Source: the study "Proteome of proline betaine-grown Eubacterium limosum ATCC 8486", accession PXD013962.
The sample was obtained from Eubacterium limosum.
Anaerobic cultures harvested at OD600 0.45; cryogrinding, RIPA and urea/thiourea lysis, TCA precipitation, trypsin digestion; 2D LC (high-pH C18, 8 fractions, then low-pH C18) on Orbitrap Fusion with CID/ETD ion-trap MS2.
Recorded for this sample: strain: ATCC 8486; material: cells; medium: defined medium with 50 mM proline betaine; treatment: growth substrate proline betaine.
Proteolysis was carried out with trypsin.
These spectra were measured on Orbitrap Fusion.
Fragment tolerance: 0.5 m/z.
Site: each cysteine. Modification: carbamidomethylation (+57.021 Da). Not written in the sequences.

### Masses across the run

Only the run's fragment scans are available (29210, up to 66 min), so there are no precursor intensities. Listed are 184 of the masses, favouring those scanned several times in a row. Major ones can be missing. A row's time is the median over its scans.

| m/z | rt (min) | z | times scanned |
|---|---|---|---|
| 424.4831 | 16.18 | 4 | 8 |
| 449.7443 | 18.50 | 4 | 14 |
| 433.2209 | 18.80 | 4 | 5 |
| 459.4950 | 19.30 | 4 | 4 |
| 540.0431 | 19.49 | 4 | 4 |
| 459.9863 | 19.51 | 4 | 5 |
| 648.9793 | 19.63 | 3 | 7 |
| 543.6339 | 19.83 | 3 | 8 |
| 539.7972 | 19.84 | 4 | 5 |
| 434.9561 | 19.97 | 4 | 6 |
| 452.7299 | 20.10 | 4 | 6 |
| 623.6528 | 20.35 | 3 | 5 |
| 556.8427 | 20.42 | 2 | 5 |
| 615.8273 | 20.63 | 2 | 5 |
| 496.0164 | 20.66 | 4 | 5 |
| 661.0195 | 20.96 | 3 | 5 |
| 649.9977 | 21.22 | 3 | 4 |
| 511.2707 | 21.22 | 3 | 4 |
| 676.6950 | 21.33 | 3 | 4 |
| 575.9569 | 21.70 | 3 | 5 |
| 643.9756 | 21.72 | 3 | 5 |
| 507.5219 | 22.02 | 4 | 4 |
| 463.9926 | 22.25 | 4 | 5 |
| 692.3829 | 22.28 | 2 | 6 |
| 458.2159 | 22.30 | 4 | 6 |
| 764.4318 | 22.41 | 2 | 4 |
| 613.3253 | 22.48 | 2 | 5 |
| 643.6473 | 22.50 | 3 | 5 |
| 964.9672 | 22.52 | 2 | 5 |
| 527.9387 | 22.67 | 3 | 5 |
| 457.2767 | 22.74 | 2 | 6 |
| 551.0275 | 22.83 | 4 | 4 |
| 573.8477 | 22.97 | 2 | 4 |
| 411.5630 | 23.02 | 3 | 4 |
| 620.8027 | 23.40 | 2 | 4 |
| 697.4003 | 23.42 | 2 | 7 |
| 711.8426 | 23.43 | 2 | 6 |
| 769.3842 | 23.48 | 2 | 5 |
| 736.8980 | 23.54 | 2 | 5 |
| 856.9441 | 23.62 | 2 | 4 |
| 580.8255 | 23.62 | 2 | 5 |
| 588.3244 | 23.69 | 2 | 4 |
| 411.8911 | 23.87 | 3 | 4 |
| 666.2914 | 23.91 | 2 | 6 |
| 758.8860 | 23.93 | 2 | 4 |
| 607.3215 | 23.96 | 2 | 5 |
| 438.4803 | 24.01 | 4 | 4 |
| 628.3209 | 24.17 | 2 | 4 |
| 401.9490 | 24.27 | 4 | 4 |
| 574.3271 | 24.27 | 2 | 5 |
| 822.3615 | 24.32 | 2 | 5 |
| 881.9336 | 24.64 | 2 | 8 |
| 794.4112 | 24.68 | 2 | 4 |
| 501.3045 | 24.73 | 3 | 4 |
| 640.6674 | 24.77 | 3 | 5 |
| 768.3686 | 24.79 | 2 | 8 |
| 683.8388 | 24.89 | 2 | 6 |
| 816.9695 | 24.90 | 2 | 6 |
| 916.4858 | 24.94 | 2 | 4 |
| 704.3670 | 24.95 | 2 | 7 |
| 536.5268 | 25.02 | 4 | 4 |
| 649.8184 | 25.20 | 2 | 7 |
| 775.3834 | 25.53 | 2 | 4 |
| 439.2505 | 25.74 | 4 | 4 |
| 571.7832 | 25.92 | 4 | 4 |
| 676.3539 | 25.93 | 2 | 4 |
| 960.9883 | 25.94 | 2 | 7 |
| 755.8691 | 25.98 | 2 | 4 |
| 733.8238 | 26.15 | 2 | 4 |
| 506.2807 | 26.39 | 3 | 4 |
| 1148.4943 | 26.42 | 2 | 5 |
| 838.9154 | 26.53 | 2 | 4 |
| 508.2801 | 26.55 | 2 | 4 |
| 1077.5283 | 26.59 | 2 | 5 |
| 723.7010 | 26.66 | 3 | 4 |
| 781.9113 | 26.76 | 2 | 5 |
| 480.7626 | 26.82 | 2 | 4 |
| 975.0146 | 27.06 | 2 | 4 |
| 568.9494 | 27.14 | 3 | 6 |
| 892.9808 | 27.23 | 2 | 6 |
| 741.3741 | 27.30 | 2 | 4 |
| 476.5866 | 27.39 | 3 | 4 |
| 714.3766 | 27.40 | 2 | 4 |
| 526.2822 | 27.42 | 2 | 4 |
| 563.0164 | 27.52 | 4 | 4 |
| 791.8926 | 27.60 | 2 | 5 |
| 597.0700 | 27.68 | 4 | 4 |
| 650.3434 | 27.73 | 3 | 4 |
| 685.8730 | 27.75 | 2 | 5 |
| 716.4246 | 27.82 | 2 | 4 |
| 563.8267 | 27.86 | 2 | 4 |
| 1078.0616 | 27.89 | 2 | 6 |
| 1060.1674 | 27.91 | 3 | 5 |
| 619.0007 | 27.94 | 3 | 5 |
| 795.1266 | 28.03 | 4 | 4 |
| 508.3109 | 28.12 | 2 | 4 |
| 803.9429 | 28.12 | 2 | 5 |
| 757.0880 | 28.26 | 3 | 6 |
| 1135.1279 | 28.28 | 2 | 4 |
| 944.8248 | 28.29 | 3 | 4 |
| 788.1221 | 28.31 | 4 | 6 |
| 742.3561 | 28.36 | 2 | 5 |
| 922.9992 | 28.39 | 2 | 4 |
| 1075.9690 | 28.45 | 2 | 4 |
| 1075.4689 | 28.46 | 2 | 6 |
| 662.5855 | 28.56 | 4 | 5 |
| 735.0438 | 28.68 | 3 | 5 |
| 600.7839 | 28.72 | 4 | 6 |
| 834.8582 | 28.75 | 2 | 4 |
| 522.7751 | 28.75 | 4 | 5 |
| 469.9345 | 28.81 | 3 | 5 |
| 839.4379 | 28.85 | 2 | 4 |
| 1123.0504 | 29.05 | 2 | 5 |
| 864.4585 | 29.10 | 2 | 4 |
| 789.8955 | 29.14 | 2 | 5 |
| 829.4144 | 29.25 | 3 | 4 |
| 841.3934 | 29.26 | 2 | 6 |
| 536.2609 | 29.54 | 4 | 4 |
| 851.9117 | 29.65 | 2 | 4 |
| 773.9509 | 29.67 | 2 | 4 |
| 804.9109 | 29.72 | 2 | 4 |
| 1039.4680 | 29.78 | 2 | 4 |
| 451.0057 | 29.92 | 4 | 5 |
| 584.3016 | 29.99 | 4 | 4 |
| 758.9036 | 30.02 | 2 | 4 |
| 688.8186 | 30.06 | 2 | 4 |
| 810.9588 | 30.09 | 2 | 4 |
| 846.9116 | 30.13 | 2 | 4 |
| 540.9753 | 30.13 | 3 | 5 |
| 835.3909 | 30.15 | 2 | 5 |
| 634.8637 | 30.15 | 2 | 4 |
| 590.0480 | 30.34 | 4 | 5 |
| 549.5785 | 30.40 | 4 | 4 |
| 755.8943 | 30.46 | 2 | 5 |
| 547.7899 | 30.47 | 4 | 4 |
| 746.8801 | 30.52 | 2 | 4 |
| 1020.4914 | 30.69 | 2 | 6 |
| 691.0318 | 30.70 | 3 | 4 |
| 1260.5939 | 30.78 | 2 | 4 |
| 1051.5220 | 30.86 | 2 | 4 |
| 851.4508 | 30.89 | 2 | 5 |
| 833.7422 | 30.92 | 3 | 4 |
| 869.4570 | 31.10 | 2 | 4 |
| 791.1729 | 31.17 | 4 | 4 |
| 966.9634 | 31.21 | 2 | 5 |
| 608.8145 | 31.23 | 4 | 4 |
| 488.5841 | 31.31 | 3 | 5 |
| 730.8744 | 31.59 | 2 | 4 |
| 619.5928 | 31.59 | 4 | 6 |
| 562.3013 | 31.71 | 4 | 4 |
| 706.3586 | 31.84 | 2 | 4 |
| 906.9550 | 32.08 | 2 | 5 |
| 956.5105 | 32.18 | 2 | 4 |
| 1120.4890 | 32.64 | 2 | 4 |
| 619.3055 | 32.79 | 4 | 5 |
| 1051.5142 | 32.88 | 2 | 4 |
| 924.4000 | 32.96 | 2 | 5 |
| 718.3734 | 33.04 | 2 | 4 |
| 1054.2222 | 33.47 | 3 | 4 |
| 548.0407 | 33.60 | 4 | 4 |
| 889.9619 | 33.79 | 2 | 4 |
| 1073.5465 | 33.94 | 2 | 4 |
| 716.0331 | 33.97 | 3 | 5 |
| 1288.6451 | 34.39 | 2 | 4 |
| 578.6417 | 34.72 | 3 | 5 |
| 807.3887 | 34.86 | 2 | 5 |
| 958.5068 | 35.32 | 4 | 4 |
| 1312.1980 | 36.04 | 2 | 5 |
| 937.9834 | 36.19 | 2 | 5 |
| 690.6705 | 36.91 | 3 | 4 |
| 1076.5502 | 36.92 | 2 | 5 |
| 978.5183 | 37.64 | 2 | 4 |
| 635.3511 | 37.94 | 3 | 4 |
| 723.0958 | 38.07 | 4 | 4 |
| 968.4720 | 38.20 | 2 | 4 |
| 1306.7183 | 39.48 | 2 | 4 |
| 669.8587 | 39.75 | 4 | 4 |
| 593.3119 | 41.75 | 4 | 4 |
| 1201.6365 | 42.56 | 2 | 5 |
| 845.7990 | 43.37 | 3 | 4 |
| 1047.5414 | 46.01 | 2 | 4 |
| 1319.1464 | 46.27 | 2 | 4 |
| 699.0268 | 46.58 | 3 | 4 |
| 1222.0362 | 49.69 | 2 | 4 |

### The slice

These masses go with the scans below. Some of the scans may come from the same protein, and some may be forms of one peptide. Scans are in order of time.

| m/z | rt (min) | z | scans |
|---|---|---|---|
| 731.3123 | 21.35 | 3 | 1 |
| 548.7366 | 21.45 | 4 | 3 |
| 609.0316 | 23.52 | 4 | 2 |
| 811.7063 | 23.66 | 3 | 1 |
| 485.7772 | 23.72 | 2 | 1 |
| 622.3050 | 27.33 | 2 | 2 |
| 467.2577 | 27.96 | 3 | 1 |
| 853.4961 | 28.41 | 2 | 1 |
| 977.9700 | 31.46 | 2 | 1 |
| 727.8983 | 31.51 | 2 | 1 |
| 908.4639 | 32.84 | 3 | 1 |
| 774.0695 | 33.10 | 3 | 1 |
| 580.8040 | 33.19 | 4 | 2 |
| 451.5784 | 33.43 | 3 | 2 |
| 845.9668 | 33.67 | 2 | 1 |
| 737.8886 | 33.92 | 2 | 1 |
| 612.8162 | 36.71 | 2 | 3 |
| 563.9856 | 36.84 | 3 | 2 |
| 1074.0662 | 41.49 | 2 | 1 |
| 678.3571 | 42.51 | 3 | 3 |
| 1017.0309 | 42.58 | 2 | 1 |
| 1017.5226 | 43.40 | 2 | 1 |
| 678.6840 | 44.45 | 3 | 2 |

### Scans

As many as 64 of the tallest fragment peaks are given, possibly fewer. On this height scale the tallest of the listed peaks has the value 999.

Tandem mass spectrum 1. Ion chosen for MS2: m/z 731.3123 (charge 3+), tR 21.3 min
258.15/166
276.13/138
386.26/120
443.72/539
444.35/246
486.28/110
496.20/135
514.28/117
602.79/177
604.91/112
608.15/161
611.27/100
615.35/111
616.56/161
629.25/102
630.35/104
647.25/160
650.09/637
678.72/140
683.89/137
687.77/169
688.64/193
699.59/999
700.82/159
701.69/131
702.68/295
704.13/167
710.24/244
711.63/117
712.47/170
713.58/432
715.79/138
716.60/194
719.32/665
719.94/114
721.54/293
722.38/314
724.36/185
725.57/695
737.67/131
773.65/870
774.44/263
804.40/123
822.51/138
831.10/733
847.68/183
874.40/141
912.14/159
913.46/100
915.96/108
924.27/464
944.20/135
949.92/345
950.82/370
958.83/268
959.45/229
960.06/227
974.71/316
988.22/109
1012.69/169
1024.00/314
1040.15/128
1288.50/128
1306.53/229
Proposed sequence: EDTWDGDEKDDDRPIEEK
Certainty: 0.99
Source protein: Protein translocase subunit SecA (secA, A0AAC9QTH6)
Identified fragments:
- 276.13: y2
- 615.35: y5
- 386.26: y6^2+
- 443.72: y7^2+
- 687.77: y11^2+
- 773.65: y13^2+
- 831.10: y14^2+
- 924.27: y15^2+
- 616.56: y15^3+
- 974.71: y16^2+
- 650.09: y16^3+
- 688.64: y17^3+
- 647.25: b5
- 704.13: b6
- 1306.53: b11
- 711.63: b12^2+
- 958.83: b16^2+
- 258.15: y2-H2O
- 514.28: b4-H2O
- 629.25: b5-H2O
- 1288.50: b11-H2O
- 949.92: b16-H2O^2+
- 725.57: precursor-H2O^3+

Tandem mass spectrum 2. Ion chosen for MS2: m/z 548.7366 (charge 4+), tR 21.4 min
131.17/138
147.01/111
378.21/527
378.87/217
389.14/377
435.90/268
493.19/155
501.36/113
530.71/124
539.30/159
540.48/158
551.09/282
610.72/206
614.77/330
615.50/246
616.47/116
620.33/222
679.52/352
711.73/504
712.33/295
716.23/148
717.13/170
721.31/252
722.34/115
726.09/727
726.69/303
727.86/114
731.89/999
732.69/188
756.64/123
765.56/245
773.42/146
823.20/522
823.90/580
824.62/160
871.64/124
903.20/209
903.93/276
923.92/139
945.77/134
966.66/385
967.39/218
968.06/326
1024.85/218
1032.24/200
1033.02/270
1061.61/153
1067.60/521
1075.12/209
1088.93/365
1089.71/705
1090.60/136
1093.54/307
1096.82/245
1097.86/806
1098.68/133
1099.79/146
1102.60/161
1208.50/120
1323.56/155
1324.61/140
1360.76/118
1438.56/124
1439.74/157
Same neutral mass as scan 1, in a different charge state and at about the same time. The peaks in common include scan 1's b12^2+, y5, y13^2+ and y15^2+.
Proposed sequence: EDTWDGDEKDDDRPIEEK
Certainty: 0.90
Source protein: Protein translocase subunit SecA (secA, A0AAC9QTH6)
Identified fragments:
- 147.01: y1
- 615.50: y5
- 773.42: y13^2+
- 923.92: y15^2+
- 1032.24: y17^2+
- 711.73: b12^2+
- 501.36: y8^2+ or y4-NH3
- 616.47: y5 iso1

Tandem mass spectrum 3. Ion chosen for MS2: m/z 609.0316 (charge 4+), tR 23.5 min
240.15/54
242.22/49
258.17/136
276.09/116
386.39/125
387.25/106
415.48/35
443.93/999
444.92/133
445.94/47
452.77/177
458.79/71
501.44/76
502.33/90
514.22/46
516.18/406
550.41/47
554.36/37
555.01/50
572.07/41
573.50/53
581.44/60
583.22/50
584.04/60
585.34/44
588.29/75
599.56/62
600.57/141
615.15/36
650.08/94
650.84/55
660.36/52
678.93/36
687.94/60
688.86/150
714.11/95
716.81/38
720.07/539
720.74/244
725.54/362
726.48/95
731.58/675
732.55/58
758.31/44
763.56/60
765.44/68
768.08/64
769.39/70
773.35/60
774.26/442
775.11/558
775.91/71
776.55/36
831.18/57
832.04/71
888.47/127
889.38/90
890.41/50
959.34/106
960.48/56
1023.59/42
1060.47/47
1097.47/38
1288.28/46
Against scan 1, this peptide measures about 241.18 Da heavier. Recurring here: scan 1's y2, y6^2+ and y7^2+. Moved by the same mass, divided by the ion's charge: scan 1's b5 to 888.47 (b7 here), b12^2+ to 832.04 (b14^2+ here).
Proposed sequence: LKEDTWDGDEKDDDRPIEEK
Certainty: 0.99
Source protein: Protein translocase subunit SecA (secA, A0AAC9QTH6)
Identified fragments:
- 276.09: y2
- 386.39: y6^2+
- 443.93: y7^2+
- 516.18: y13^3+
- 731.58: y18^3+
- 242.22: b2
- 888.47: b7
- 1060.47: b9
- 716.81: b12^2+
- 832.04: b14^2+
- 720.07: b18^3+
- 258.17: y2-H2O
- 452.77: y11-H2O^3+
- 725.54: y18-H2O^3+
- 774.26: b13^2+ or y19^3+
- 889.38: b7 iso1

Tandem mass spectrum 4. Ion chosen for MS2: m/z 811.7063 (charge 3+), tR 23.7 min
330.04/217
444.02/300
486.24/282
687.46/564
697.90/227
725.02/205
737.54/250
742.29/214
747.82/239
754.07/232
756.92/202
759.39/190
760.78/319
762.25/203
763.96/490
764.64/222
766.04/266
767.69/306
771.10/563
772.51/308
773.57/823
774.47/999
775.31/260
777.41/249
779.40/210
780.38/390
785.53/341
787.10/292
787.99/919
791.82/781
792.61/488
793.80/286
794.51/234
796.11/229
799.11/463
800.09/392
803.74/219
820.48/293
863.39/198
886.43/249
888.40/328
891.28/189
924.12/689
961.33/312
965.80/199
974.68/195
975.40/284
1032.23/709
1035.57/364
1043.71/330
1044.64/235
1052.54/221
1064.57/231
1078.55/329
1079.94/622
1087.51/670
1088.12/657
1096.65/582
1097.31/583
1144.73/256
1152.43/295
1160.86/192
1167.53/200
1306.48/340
Compared with scan 1, this peptide measures about 241.18 Da heavier. The peaks in common include scan 1's y7^2+, y11^2+, y15^2+ and y16^2+. Moved by the same mass: scan 1's b5 to 888.40 (b7 here).
Proposed sequence: LKEDTWDGDEKDDDRPIEEK
Certainty: 0.99
Source protein: Protein translocase subunit SecA (secA, A0AAC9QTH6)
Identified fragments:
- 886.43: y7
- 444.02: y7^2+
- 687.46: y11^2+
- 924.12: y15^2+
- 974.68: y16^2+
- 1032.23: y17^2+
- 1096.65: y18^2+
- 1160.86: y19^2+
- 486.24: b4
- 888.40: b7
- 774.47: b13^2+
- 1079.94: b18^2+
- 773.57: y13^2+ or b6

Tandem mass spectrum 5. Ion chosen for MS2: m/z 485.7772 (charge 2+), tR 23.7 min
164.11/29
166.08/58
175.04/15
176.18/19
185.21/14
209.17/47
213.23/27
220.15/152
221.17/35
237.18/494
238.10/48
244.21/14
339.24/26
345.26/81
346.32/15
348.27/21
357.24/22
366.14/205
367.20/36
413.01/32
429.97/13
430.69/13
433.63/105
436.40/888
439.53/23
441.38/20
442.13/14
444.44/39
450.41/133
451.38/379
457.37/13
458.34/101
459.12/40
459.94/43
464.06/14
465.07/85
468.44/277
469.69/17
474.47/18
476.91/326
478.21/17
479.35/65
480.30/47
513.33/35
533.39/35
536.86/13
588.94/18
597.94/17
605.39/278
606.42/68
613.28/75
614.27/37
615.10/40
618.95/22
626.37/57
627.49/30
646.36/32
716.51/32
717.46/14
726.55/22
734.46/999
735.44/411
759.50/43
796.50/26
Proposed sequence: VHEFLGLR
Certainty: 0.99
Source protein: Protein translocase subunit SecA (secA, A0AAC9QTH6)
Identified fragments:
- 345.26: y3
- 458.34: y4
- 605.39: y5
- 734.46: y6
- 436.40: y7^2+
- 237.18: b2
- 366.14: b3
- 513.33: b4
- 626.37: b5
- 796.50: b7
- 441.38: y4-NH3
- 716.51: y6-H2O
- 220.15: b2-NH3
- 348.27: b3-H2O
- 209.17: a2
- 476.91: precursor-H2O^2+
- 367.20: b3 iso1
- 606.42: y5 iso1
- 627.49: b5 iso1
- 735.44: y6 iso1

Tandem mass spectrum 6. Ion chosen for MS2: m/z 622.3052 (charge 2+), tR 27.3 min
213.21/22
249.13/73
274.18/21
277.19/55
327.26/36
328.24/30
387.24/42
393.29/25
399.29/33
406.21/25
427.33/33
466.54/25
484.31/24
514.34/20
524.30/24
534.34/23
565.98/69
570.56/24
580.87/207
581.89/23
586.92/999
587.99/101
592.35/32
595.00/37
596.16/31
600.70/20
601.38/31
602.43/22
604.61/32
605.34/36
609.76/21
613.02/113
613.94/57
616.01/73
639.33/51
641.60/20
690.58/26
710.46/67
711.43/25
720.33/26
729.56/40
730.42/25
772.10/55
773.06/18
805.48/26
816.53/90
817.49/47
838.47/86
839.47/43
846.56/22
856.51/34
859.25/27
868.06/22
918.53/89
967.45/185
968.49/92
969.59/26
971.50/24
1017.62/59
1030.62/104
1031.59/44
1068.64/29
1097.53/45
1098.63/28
Proposed sequence: LYEQADMFVK
Certainty: 0.99
Source protein: Protein translocase subunit SecA (secA, A0AAC9QTH6)
Identified fragments:
- 393.29: y3
- 524.30: y4
- 639.33: y5
- 710.46: y6
- 838.47: y7
- 967.45: y8
- 277.19: b2
- 406.21: b3
- 534.34: b4
- 605.34: b5
- 720.33: b6
- 1097.53: b9
- 249.13: a2
- 711.43: y6 iso1
- 839.47: y7 iso1
- 968.49: y8 iso1
- 1098.63: b9 iso1

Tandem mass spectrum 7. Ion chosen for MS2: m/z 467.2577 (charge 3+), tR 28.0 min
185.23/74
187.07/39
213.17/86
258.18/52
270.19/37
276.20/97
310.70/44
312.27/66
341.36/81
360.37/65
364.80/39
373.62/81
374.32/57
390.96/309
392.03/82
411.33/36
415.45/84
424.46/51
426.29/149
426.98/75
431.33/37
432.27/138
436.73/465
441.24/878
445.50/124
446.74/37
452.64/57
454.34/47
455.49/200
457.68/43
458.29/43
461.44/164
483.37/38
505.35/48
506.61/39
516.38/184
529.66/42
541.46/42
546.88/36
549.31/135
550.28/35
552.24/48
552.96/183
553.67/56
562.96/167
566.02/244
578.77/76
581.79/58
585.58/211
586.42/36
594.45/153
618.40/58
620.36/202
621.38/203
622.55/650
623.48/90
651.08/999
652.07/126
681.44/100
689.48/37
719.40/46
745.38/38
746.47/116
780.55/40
Proposed sequence: VGLVVHGLSFDEK
Certainty: 0.98
Source protein: Protein translocase subunit SecA (secA, A0AAC9QTH6)
Identified fragments:
- 276.20: y2
- 390.96: y3
- 516.38: y9^2+
- 566.02: y10^2+
- 622.55: y11^2+
- 415.45: y11^3+
- 651.08: y12^2+
- 270.19: b3
- 505.35: b10^2+
- 562.96: b11^2+
- 258.18: y2-H2O
- 461.44: precursor-H2O^3+
- 392.03: y3 iso1

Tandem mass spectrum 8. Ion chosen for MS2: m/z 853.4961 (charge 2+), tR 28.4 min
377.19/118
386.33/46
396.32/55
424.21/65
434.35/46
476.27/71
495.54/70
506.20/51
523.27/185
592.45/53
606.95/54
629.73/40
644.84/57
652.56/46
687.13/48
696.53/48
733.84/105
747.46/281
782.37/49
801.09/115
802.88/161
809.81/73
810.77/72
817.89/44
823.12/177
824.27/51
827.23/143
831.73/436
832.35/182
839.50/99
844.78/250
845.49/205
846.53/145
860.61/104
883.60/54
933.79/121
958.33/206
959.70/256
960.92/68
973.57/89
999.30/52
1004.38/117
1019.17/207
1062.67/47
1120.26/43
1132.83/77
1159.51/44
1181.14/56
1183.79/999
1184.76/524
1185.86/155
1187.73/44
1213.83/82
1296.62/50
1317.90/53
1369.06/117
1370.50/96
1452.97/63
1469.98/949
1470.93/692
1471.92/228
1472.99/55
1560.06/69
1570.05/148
Proposed sequence: HVTGQPILIGTISIEK
Certainty: 0.99
Source protein: Protein translocase subunit SecA (secA, A0AAC9QTH6)
Identified fragments:
- 476.27: y4
- 747.46: y7
- 860.61: y8
- 973.57: y9
- 1183.79: y11
- 1369.06: y13
- 1469.98: y14
- 523.27: b5
- 959.70: b9
- 1317.90: b13
- 1560.06: b15
- 1452.97: y14-NH3
- 377.19: b4-H2O
- 506.20: b5-NH3
- 1213.83: b12-NH3
- 844.78: precursor-H2O^2+
- 1184.76: y11 iso1
- 1470.93: y14 iso1

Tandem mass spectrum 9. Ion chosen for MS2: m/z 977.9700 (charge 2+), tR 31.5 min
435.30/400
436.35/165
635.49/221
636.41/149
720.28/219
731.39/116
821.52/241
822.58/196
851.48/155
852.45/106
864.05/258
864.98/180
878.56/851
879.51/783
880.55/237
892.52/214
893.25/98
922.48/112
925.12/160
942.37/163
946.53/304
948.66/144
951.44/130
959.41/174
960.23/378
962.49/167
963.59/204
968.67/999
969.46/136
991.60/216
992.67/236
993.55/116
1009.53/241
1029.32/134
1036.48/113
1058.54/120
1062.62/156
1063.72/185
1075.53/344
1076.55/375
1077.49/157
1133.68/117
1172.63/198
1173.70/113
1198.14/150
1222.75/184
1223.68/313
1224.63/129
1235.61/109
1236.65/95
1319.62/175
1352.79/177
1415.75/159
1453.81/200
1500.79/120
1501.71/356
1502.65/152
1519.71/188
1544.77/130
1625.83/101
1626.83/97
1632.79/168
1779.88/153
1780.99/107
Proposed sequence: ILALEDQYSAMSDEELK
Certainty: 0.99
Source protein: Protein translocase subunit SecA (secA, A0AAC9QTH6)
Identified fragments:
- 720.28: y6
- 851.48: y7
- 922.48: y8
- 1009.53: y9
- 1172.63: y10
- 1415.75: y12
- 1544.77: y13
- 946.53: b8
- 1235.61: b11
- 968.67: precursor-H2O^2+
- 852.45: y7 iso1
- 1173.70: y10 iso1
- 1236.65: b11 iso1

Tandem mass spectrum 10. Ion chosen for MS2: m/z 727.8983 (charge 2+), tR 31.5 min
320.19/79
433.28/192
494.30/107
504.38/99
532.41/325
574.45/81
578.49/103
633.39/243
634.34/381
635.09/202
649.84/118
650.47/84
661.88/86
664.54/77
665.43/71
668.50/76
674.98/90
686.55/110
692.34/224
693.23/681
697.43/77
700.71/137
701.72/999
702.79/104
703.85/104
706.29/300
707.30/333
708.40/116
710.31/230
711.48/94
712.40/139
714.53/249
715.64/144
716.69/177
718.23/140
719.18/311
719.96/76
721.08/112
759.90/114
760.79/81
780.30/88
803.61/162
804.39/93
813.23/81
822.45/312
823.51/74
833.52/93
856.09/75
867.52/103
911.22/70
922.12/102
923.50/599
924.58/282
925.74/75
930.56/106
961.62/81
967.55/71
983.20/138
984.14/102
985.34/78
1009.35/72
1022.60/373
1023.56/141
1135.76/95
Proposed sequence: GVYIVTVNDYLAK
Certainty: 0.99
Source protein: Protein translocase subunit SecA (secA, A0AAC9QTH6)
Identified fragments:
- 494.30: y4
- 822.45: y7
- 923.50: y8
- 1022.60: y9
- 1135.76: y10
- 649.84: y11^2+
- 320.19: b3
- 433.28: b4
- 532.41: b5
- 633.39: b6
- 961.62: b9
- 714.53: b7-H2O
- 504.38: a5
- 719.18: precursor-H2O^2+
- 715.64: b7-H2O iso1
- 823.51: y7 iso1
- 924.58: y8 iso1
- 1023.56: y9 iso1

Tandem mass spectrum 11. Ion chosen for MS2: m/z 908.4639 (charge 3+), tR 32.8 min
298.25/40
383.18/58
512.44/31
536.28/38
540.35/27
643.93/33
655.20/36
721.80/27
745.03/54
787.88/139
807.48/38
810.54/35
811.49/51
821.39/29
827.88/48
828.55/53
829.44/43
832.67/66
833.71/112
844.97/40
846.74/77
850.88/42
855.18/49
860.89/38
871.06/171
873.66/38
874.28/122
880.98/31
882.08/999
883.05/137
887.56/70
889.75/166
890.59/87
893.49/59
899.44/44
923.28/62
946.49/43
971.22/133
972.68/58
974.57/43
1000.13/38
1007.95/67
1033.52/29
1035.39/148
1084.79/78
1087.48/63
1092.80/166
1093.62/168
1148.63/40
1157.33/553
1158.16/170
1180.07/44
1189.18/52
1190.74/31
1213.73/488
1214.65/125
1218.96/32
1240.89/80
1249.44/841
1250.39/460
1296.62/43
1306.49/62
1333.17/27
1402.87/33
Proposed sequence: ILALEDQYSAMSDEELKNQTALLK
Certainty: 0.99
Source protein: Protein translocase subunit SecA (secA, A0AAC9QTH6)
Identified fragments:
- 787.88: y7
- 889.75: y16^2+
- 971.22: y17^2+
- 1035.39: y18^2+
- 1092.80: y19^2+
- 1157.33: y20^2+
- 1213.73: y21^2+
- 1249.44: y22^2+
- 871.06: y23^3+
- 1218.96: b11-NH3

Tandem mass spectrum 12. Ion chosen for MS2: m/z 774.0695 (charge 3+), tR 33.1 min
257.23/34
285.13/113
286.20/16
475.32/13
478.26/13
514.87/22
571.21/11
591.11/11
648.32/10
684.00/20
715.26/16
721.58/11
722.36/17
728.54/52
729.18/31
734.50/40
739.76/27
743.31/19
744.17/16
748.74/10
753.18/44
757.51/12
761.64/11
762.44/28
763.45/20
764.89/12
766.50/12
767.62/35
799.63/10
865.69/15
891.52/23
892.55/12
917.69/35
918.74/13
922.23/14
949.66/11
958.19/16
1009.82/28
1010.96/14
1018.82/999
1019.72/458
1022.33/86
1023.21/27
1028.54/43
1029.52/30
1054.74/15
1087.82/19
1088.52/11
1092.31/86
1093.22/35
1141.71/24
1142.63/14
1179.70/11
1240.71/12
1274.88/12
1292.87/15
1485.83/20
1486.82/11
Proposed sequence: HFPVQLLGGMVLHEGNIAEMK
Certainty: 0.99
Source protein: Protein translocase subunit SecA (secA, A0AAC9QTH6)
Identified fragments:
- 762.44: y7
- 891.52: y8
- 1028.54: y9
- 514.87: y9^2+
- 1141.71: y10
- 1240.71: y11
- 1485.83: y14
- 1018.82: y19^2+
- 1092.31: y20^2+
- 728.54: y20^3+
- 285.13: b2
- 1179.70: b11
- 1022.33: b19^2+
- 734.50: y14-H2O^2+
- 1009.82: y19-H2O^2+
- 257.23: a2
- 1029.52: y9 iso1
- 1142.63: y10 iso1
- 1486.82: y14 iso1

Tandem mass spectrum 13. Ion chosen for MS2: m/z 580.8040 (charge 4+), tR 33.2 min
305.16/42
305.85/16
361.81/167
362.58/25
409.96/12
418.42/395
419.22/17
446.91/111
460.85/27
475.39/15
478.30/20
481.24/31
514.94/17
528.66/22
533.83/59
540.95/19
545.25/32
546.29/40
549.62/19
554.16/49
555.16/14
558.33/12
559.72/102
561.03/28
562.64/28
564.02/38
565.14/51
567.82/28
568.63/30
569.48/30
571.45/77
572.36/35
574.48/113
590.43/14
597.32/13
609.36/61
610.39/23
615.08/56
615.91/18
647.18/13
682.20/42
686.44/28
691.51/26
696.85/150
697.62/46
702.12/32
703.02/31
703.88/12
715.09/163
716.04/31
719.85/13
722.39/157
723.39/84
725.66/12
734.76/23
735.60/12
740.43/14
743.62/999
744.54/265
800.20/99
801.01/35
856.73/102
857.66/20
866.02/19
Proposed sequence: HFPVQLLGGMVLHEGNIAEMK
Certainty: 0.99
Source protein: Protein translocase subunit SecA (secA, A0AAC9QTH6)
Identified fragments:
- 478.30: y4
- 686.44: y12^2+
- 715.09: y13^2+
- 743.62: y14^2+
- 800.20: y15^2+
- 481.24: b4
- 609.36: b5
- 722.39: b6
- 361.81: b6^2+
- 418.42: b7^2+
- 446.91: b8^2+
- 856.73: y16^2+ or b16-H2O^2+
- 610.39: b5 iso1
- 723.39: b6 iso1

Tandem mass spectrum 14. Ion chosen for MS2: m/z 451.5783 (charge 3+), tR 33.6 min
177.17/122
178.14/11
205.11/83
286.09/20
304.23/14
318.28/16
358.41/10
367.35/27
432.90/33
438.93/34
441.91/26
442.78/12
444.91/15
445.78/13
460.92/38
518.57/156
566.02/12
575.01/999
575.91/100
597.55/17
Proposed sequence: GFLDGIFDVNKK
Certainty: 0.90
Source protein: Protein translocase subunit SecA (secA, A0AAC9QTH6)
Identified fragments:
- 460.92: y8^2+
- 518.57: y9^2+
- 575.01: y10^2+
- 205.11: b2
- 177.17: a2

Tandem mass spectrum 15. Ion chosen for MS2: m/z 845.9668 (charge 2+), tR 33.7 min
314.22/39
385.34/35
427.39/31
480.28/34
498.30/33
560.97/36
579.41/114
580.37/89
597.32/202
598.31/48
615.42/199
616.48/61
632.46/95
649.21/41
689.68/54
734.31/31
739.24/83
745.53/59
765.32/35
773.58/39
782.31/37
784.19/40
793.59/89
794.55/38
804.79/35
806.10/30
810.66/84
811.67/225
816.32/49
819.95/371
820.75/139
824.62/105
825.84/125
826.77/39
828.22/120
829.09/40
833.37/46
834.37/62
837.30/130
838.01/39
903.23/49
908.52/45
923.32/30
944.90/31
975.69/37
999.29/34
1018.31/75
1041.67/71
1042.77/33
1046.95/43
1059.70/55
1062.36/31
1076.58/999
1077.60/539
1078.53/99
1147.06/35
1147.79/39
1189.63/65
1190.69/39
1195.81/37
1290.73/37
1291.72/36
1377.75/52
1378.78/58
Proposed sequence: TLVSTLPAYLN(+0.98)ALEGK
Certainty: 0.90
Source protein: Protein translocase subunit SecA (secA, A0AAC9QTH6)
Identified fragments:
- 632.46: y6
- 745.53: y7
- 908.52: y8
- 1076.58: y10
- 1189.63: y11
- 1290.73: y12
- 1377.75: y13
- 739.24: y14^2+
- 314.22: b3
- 615.42: b6
- 597.32: b6-H2O
- 1041.67: b10-H2O
- 837.30: precursor-H2O^2+
- 598.31: b6-H2O iso1
- 616.48: b6 iso1
- 1042.77: b10-H2O iso1
- 1077.60: y10 iso1
- 1190.69: y11 iso1
- 1291.72: y12 iso1

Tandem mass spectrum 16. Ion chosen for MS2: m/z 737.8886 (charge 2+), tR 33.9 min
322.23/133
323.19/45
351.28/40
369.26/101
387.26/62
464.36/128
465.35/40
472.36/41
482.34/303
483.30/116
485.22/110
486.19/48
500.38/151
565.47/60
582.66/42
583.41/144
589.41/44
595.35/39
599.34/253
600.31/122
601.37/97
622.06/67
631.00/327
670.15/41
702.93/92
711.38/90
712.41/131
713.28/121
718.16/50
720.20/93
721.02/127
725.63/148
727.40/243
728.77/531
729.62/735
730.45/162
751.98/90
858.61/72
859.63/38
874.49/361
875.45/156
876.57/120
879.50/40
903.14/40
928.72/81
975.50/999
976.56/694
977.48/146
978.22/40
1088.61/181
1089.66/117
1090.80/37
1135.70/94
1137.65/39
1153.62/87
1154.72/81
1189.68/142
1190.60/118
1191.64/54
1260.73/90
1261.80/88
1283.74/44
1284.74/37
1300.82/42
Proposed sequence: TLATITFQNYFR
Certainty: 0.98
Source protein: Protein translocase subunit SecA (secA, A0AAC9QTH6)
Identified fragments:
- 322.23: y2
- 485.22: y3
- 599.34: y4
- 727.40: y5
- 874.49: y6
- 975.50: y7
- 1088.61: y8
- 1189.68: y9
- 595.35: y9^2+
- 1260.73: y10
- 631.00: y10^2+
- 387.26: b4
- 500.38: b5
- 876.57: b8
- 1153.62: b10
- 1300.82: b11
- 369.26: b4-H2O
- 482.34: b5-H2O
- 583.41: b6-H2O
- 858.61: b8-H2O
- 1135.70: b10-H2O
- 1283.74: b11-NH3
- 472.36: a5
- 728.77: precursor-H2O^2+
- 483.30: b5-H2O iso1
- 486.19: y3 iso1
- 600.31: y4 iso1
- 875.45: y6 iso1
- 976.56: y7 iso1
- 1089.66: y8 iso1
- 1154.72: b10 iso1
- 1190.60: y9 iso1
- 1261.80: y10 iso1
- 1284.74: b11-NH3 iso1

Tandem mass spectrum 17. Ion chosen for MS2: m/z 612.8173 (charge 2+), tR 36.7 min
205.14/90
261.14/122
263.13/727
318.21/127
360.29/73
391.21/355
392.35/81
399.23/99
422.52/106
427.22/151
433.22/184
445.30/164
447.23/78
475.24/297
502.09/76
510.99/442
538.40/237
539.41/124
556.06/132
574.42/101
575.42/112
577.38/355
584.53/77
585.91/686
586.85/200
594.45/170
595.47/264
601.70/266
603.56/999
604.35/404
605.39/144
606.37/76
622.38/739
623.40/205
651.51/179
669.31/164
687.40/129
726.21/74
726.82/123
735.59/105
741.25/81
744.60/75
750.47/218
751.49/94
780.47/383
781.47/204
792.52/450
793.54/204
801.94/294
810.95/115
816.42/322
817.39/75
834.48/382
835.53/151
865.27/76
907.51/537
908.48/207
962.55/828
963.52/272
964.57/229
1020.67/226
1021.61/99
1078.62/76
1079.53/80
Proposed sequence: GFLDGIFDVNK
Certainty: 0.99
Source protein: Protein translocase subunit SecA (secA, A0AAC9QTH6)
Identified fragments:
- 261.14: y2
- 360.29: y3
- 475.24: y4
- 622.38: y5
- 735.59: y6
- 792.52: y7
- 907.51: y8
- 1020.67: y9
- 510.99: y9^2+
- 584.53: y10^2+
- 205.14: b2
- 318.21: b3
- 433.22: b4
- 750.47: b7
- 1078.62: b10
- 502.09: y9-H2O^2+
- 575.42: a6 or y10-H2O^2+
- 623.40: y5 iso1
- 751.49: b7 iso1
- 793.54: y7 iso1
- 908.48: y8 iso1
- 1021.61: y9 iso1

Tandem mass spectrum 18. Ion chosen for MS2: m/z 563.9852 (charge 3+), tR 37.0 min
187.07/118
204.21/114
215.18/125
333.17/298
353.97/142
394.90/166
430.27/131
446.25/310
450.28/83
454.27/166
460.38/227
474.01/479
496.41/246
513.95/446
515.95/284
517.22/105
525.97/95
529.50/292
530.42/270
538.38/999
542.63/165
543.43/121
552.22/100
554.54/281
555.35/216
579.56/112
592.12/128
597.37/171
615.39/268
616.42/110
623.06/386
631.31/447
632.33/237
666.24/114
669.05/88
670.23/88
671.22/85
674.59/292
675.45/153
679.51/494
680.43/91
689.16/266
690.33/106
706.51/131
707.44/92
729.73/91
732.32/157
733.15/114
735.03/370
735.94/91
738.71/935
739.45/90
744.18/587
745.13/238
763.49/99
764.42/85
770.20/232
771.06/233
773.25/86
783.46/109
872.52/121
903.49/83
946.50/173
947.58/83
Proposed sequence: TLVSTLPAYLNALEGK
Certainty: 0.99
Source protein: Protein translocase subunit SecA (secA, A0AAC9QTH6)
Identified fragments:
- 204.21: y2
- 333.17: y3
- 446.25: y4
- 517.22: y5
- 631.31: y6
- 454.27: y8^2+
- 538.38: y10^2+
- 689.16: y13^2+
- 738.71: y14^2+
- 215.18: b2
- 615.39: b6
- 783.46: b8
- 946.50: b9
- 474.01: b9^2+
- 623.06: b12^2+
- 679.51: b13^2+
- 744.18: b14^2+
- 597.37: b6-H2O
- 735.03: b14-H2O^2+
- 187.07: y2-NH3 or a2
- 616.42: b6 iso1
- 632.33: y6 iso1
- 947.58: b9 iso1

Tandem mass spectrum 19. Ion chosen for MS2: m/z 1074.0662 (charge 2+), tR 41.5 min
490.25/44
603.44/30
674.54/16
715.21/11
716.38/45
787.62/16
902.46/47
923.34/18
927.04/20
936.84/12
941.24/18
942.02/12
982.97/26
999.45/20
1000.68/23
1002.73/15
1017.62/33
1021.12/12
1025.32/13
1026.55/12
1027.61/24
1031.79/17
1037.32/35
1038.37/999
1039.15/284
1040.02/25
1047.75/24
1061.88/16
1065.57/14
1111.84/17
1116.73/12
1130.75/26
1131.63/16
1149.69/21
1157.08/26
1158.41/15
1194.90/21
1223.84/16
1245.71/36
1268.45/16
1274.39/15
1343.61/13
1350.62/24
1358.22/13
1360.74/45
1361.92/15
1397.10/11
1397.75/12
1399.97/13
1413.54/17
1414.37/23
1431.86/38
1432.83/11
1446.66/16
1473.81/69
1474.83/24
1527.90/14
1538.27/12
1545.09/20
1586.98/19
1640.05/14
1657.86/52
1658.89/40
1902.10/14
Proposed sequence: VLNYAIIDEVDSVLIDEAR
Certainty: 0.99
Source protein: Protein translocase subunit SecA (secA, A0AAC9QTH6)
Identified fragments:
- 603.44: y5
- 716.38: y6
- 1017.62: y9
- 1360.74: y12
- 1473.81: y13
- 1130.75: b10
- 1431.86: b13
- 1545.09: b14
- 1000.68: y9-NH3
- 1131.63: b10 iso1
- 1361.92: y12 iso1
- 1432.83: b13 iso1
- 1474.83: y13 iso1

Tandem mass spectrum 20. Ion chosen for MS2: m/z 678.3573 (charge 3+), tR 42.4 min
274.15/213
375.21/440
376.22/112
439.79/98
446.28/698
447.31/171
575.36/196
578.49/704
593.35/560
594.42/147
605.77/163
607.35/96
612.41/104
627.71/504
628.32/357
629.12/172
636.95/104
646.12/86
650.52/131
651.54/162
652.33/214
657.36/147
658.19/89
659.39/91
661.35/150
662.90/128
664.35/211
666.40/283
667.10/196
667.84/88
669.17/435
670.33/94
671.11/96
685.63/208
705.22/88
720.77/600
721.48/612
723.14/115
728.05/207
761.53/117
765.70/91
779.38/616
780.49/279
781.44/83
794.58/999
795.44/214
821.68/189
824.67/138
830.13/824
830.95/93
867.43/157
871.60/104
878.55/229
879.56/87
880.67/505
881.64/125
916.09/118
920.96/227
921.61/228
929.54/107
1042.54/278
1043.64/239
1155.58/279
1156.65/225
Proposed sequence: LANGETLDDILVDAFATVR
Certainty: 0.99
Source protein: Protein translocase subunit SecA (secA, A0AAC9QTH6)
Identified fragments:
- 274.15: y2
- 375.21: y3
- 446.28: y4
- 593.35: y5
- 664.35: y6
- 779.38: y7
- 878.55: y8
- 439.79: y8^2+
- 667.84: y12^2+
- 1042.54: b10
- 1155.58: b11
- 578.49: b11^2+
- 627.71: b12^2+
- 685.63: b13^2+
- 720.77: b14^2+
- 794.58: b15^2+
- 830.13: b16^2+
- 880.67: b17^2+
- 575.36: y5-H2O
- 871.60: b17-H2O^2+
- 920.96: b18-H2O^2+
- 376.22: y3 iso1
- 447.31: y4 iso1
- 594.42: y5 iso1
- 780.49: y7 iso1
- 879.56: y8 iso1
- 1156.65: b11 iso1

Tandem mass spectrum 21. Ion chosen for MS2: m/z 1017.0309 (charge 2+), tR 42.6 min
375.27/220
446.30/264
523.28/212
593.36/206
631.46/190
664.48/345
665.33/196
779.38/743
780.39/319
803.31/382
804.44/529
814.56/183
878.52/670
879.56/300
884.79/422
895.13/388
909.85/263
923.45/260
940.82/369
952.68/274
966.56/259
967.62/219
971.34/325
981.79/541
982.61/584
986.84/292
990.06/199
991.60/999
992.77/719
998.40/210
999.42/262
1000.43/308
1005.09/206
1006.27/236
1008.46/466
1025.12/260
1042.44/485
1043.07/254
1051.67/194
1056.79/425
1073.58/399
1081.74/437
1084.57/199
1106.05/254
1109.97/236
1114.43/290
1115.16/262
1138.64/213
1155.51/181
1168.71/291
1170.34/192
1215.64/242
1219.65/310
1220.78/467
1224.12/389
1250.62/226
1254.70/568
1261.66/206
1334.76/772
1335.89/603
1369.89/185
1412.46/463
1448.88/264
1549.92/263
Same neutral mass as scan 20, at another charge and at about the same time. Shared peaks include that scan's b10, b11, y3, y4, y5, y6, y7 and y8.
Proposed sequence: LANGETLDDILVDAFATVR
Certainty: 0.99
Source protein: Protein translocase subunit SecA (secA, A0AAC9QTH6)
Identified fragments:
- 375.27: y3
- 446.30: y4
- 593.36: y5
- 664.48: y6
- 779.38: y7
- 878.52: y8
- 991.60: y9
- 1219.65: y11
- 1334.76: y12
- 814.56: b8
- 1042.44: b10
- 1155.51: b11
- 1254.70: b12
- 1138.64: b11-NH3
- 665.33: y6 iso1
- 780.39: y7 iso1
- 879.56: y8 iso1
- 992.77: y9 iso1
- 1335.89: y12 iso1

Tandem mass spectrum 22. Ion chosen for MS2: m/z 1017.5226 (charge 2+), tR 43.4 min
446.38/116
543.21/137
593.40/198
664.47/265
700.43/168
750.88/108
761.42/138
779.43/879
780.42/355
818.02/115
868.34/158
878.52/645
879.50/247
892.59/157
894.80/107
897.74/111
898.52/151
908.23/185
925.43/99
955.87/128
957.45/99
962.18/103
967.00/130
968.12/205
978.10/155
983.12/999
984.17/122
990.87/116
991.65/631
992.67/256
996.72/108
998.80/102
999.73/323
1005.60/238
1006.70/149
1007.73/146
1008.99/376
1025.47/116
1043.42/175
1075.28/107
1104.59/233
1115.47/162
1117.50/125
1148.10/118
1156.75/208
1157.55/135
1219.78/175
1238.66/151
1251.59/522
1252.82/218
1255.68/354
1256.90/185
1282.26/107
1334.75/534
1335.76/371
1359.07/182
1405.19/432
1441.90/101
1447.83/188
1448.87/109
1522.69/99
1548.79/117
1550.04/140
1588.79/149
Relative to scan 20, this peptide measures about 0.98 Da heavier. Shared peaks include that scan's y4, y5, y6, y7 and y8.
Proposed sequence: LAN(+0.98)GETLDDILVDAFATVR
Certainty: 0.85
Source protein: Protein translocase subunit SecA (secA, A0AAC9QTH6)
Identified fragments:
- 446.38: y4
- 593.40: y5
- 664.47: y6
- 779.43: y7
- 878.52: y8
- 991.65: y9
- 1104.59: y10
- 1219.78: y11
- 1334.75: y12
- 1447.83: y13
- 1548.79: y14
- 700.43: b7
- 1043.42: b10
- 1156.75: b11
- 1255.68: b12
- 1441.90: b14
- 1588.79: b15
- 761.42: y7-H2O
- 1025.47: b10-H2O
- 1238.66: b12-NH3
- 1008.99: precursor-H2O^2+
- 780.42: y7 iso1
- 879.50: y8 iso1
- 992.67: y9 iso1
- 1157.55: b11 iso1
- 1335.76: y12 iso1
- 1448.87: y13 iso1

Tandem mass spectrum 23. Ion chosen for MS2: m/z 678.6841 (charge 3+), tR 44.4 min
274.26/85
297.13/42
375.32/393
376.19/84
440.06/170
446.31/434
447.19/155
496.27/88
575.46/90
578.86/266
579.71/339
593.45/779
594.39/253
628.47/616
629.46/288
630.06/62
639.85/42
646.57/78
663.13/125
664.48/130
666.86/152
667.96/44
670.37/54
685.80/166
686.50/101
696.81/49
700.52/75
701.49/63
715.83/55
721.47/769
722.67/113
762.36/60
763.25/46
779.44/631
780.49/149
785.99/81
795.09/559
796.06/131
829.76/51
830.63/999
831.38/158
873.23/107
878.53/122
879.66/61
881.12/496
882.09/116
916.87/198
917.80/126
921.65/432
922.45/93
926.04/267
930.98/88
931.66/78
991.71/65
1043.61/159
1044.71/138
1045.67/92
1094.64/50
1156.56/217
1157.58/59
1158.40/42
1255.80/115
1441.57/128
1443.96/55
Same neutral mass as scan 22, in a different charge state. Shared peaks include that scan's b11, b12, y4, y5, y6, y7, y8 and y9.
Proposed sequence: LAN(+0.98)GETLDDILVDAFATVR
Certainty: 0.85
Source protein: Protein translocase subunit SecA (secA, A0AAC9QTH6)
Identified fragments:
- 274.26: y2
- 375.32: y3
- 446.31: y4
- 593.45: y5
- 297.13: y5^2+
- 664.48: y6
- 779.44: y7
- 878.53: y8
- 440.06: y8^2+
- 991.71: y9
- 496.27: y9^2+
- 700.52: b7
- 1043.61: b10
- 1156.56: b11
- 578.86: b11^2+
- 1255.80: b12
- 628.47: b12^2+
- 685.80: b13^2+
- 721.47: b14^2+
- 795.09: b15^2+
- 830.63: b16^2+
- 881.12: b17^2+
- 575.46: y5-H2O
- 646.57: y6-H2O
- 762.36: y7-NH3
- 785.99: b15-H2O^2+
- 921.65: b18-H2O^2+
- 376.19: y3 iso1
- 447.19: y4 iso1
- 594.39: y5 iso1
- 780.49: y7 iso1
- 879.66: y8 iso1
- 1157.58: b11 iso1

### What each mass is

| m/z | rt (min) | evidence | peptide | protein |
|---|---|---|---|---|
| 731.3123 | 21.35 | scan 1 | EDTWDGDEKDDDRPIEEK | secA |
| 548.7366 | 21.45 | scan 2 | EDTWDGDEKDDDRPIEEK | secA |
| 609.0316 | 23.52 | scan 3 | LKEDTWDGDEKDDDRPIEEK | secA |
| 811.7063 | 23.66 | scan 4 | LKEDTWDGDEKDDDRPIEEK | secA |
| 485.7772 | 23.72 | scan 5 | VHEFLGLR | secA |
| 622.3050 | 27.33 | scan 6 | LYEQADMFVK | secA |
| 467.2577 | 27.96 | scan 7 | VGLVVHGLSFDEK | secA |
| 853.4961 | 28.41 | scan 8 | HVTGQPILIGTISIEK | secA |
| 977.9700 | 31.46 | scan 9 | ILALEDQYSAMSDEELK | secA |
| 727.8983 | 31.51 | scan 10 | GVYIVTVNDYLAK | secA |
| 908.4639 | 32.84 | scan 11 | ILALEDQYSAMSDEELKNQTALLK | secA |
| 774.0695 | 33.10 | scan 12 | HFPVQLLGGMVLHEGNIAEMK | secA |
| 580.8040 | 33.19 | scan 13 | HFPVQLLGGMVLHEGNIAEMK | secA |
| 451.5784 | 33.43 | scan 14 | GFLDGIFDVNKK | secA |
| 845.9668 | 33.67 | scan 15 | TLVSTLPAYLN(+0.98)ALEGK | secA |
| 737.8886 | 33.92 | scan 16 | TLATITFQNYFR | secA |
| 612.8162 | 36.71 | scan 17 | GFLDGIFDVNK | secA |
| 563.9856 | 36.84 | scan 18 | TLVSTLPAYLNALEGK | secA |
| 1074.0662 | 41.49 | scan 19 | VLNYAIIDEVDSVLIDEAR | secA |
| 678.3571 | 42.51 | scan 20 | LANGETLDDILVDAFATVR | secA |
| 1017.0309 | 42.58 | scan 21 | LANGETLDDILVDAFATVR | secA |
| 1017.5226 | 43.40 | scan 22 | LAN(+0.98)GETLDDILVDAFATVR | secA |
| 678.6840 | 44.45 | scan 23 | LAN(+0.98)GETLDDILVDAFATVR | secA |

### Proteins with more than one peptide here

- Scans 1, 2, 3, 4, 5, 6, 7, 8, 9, 10, 11, 12, 13, 14, 15, 16, 17, 18, 19, 20, 21, 22 and 23: 16 peptides of Protein translocase subunit SecA (secA, A0AAC9QTH6). These scans cover residues 2-13, 25-48, 51-69, 80-100, 106-134, 143-163, 199-217, 232-241, 243-262, 366-377 and 441-456 of its 851 residues.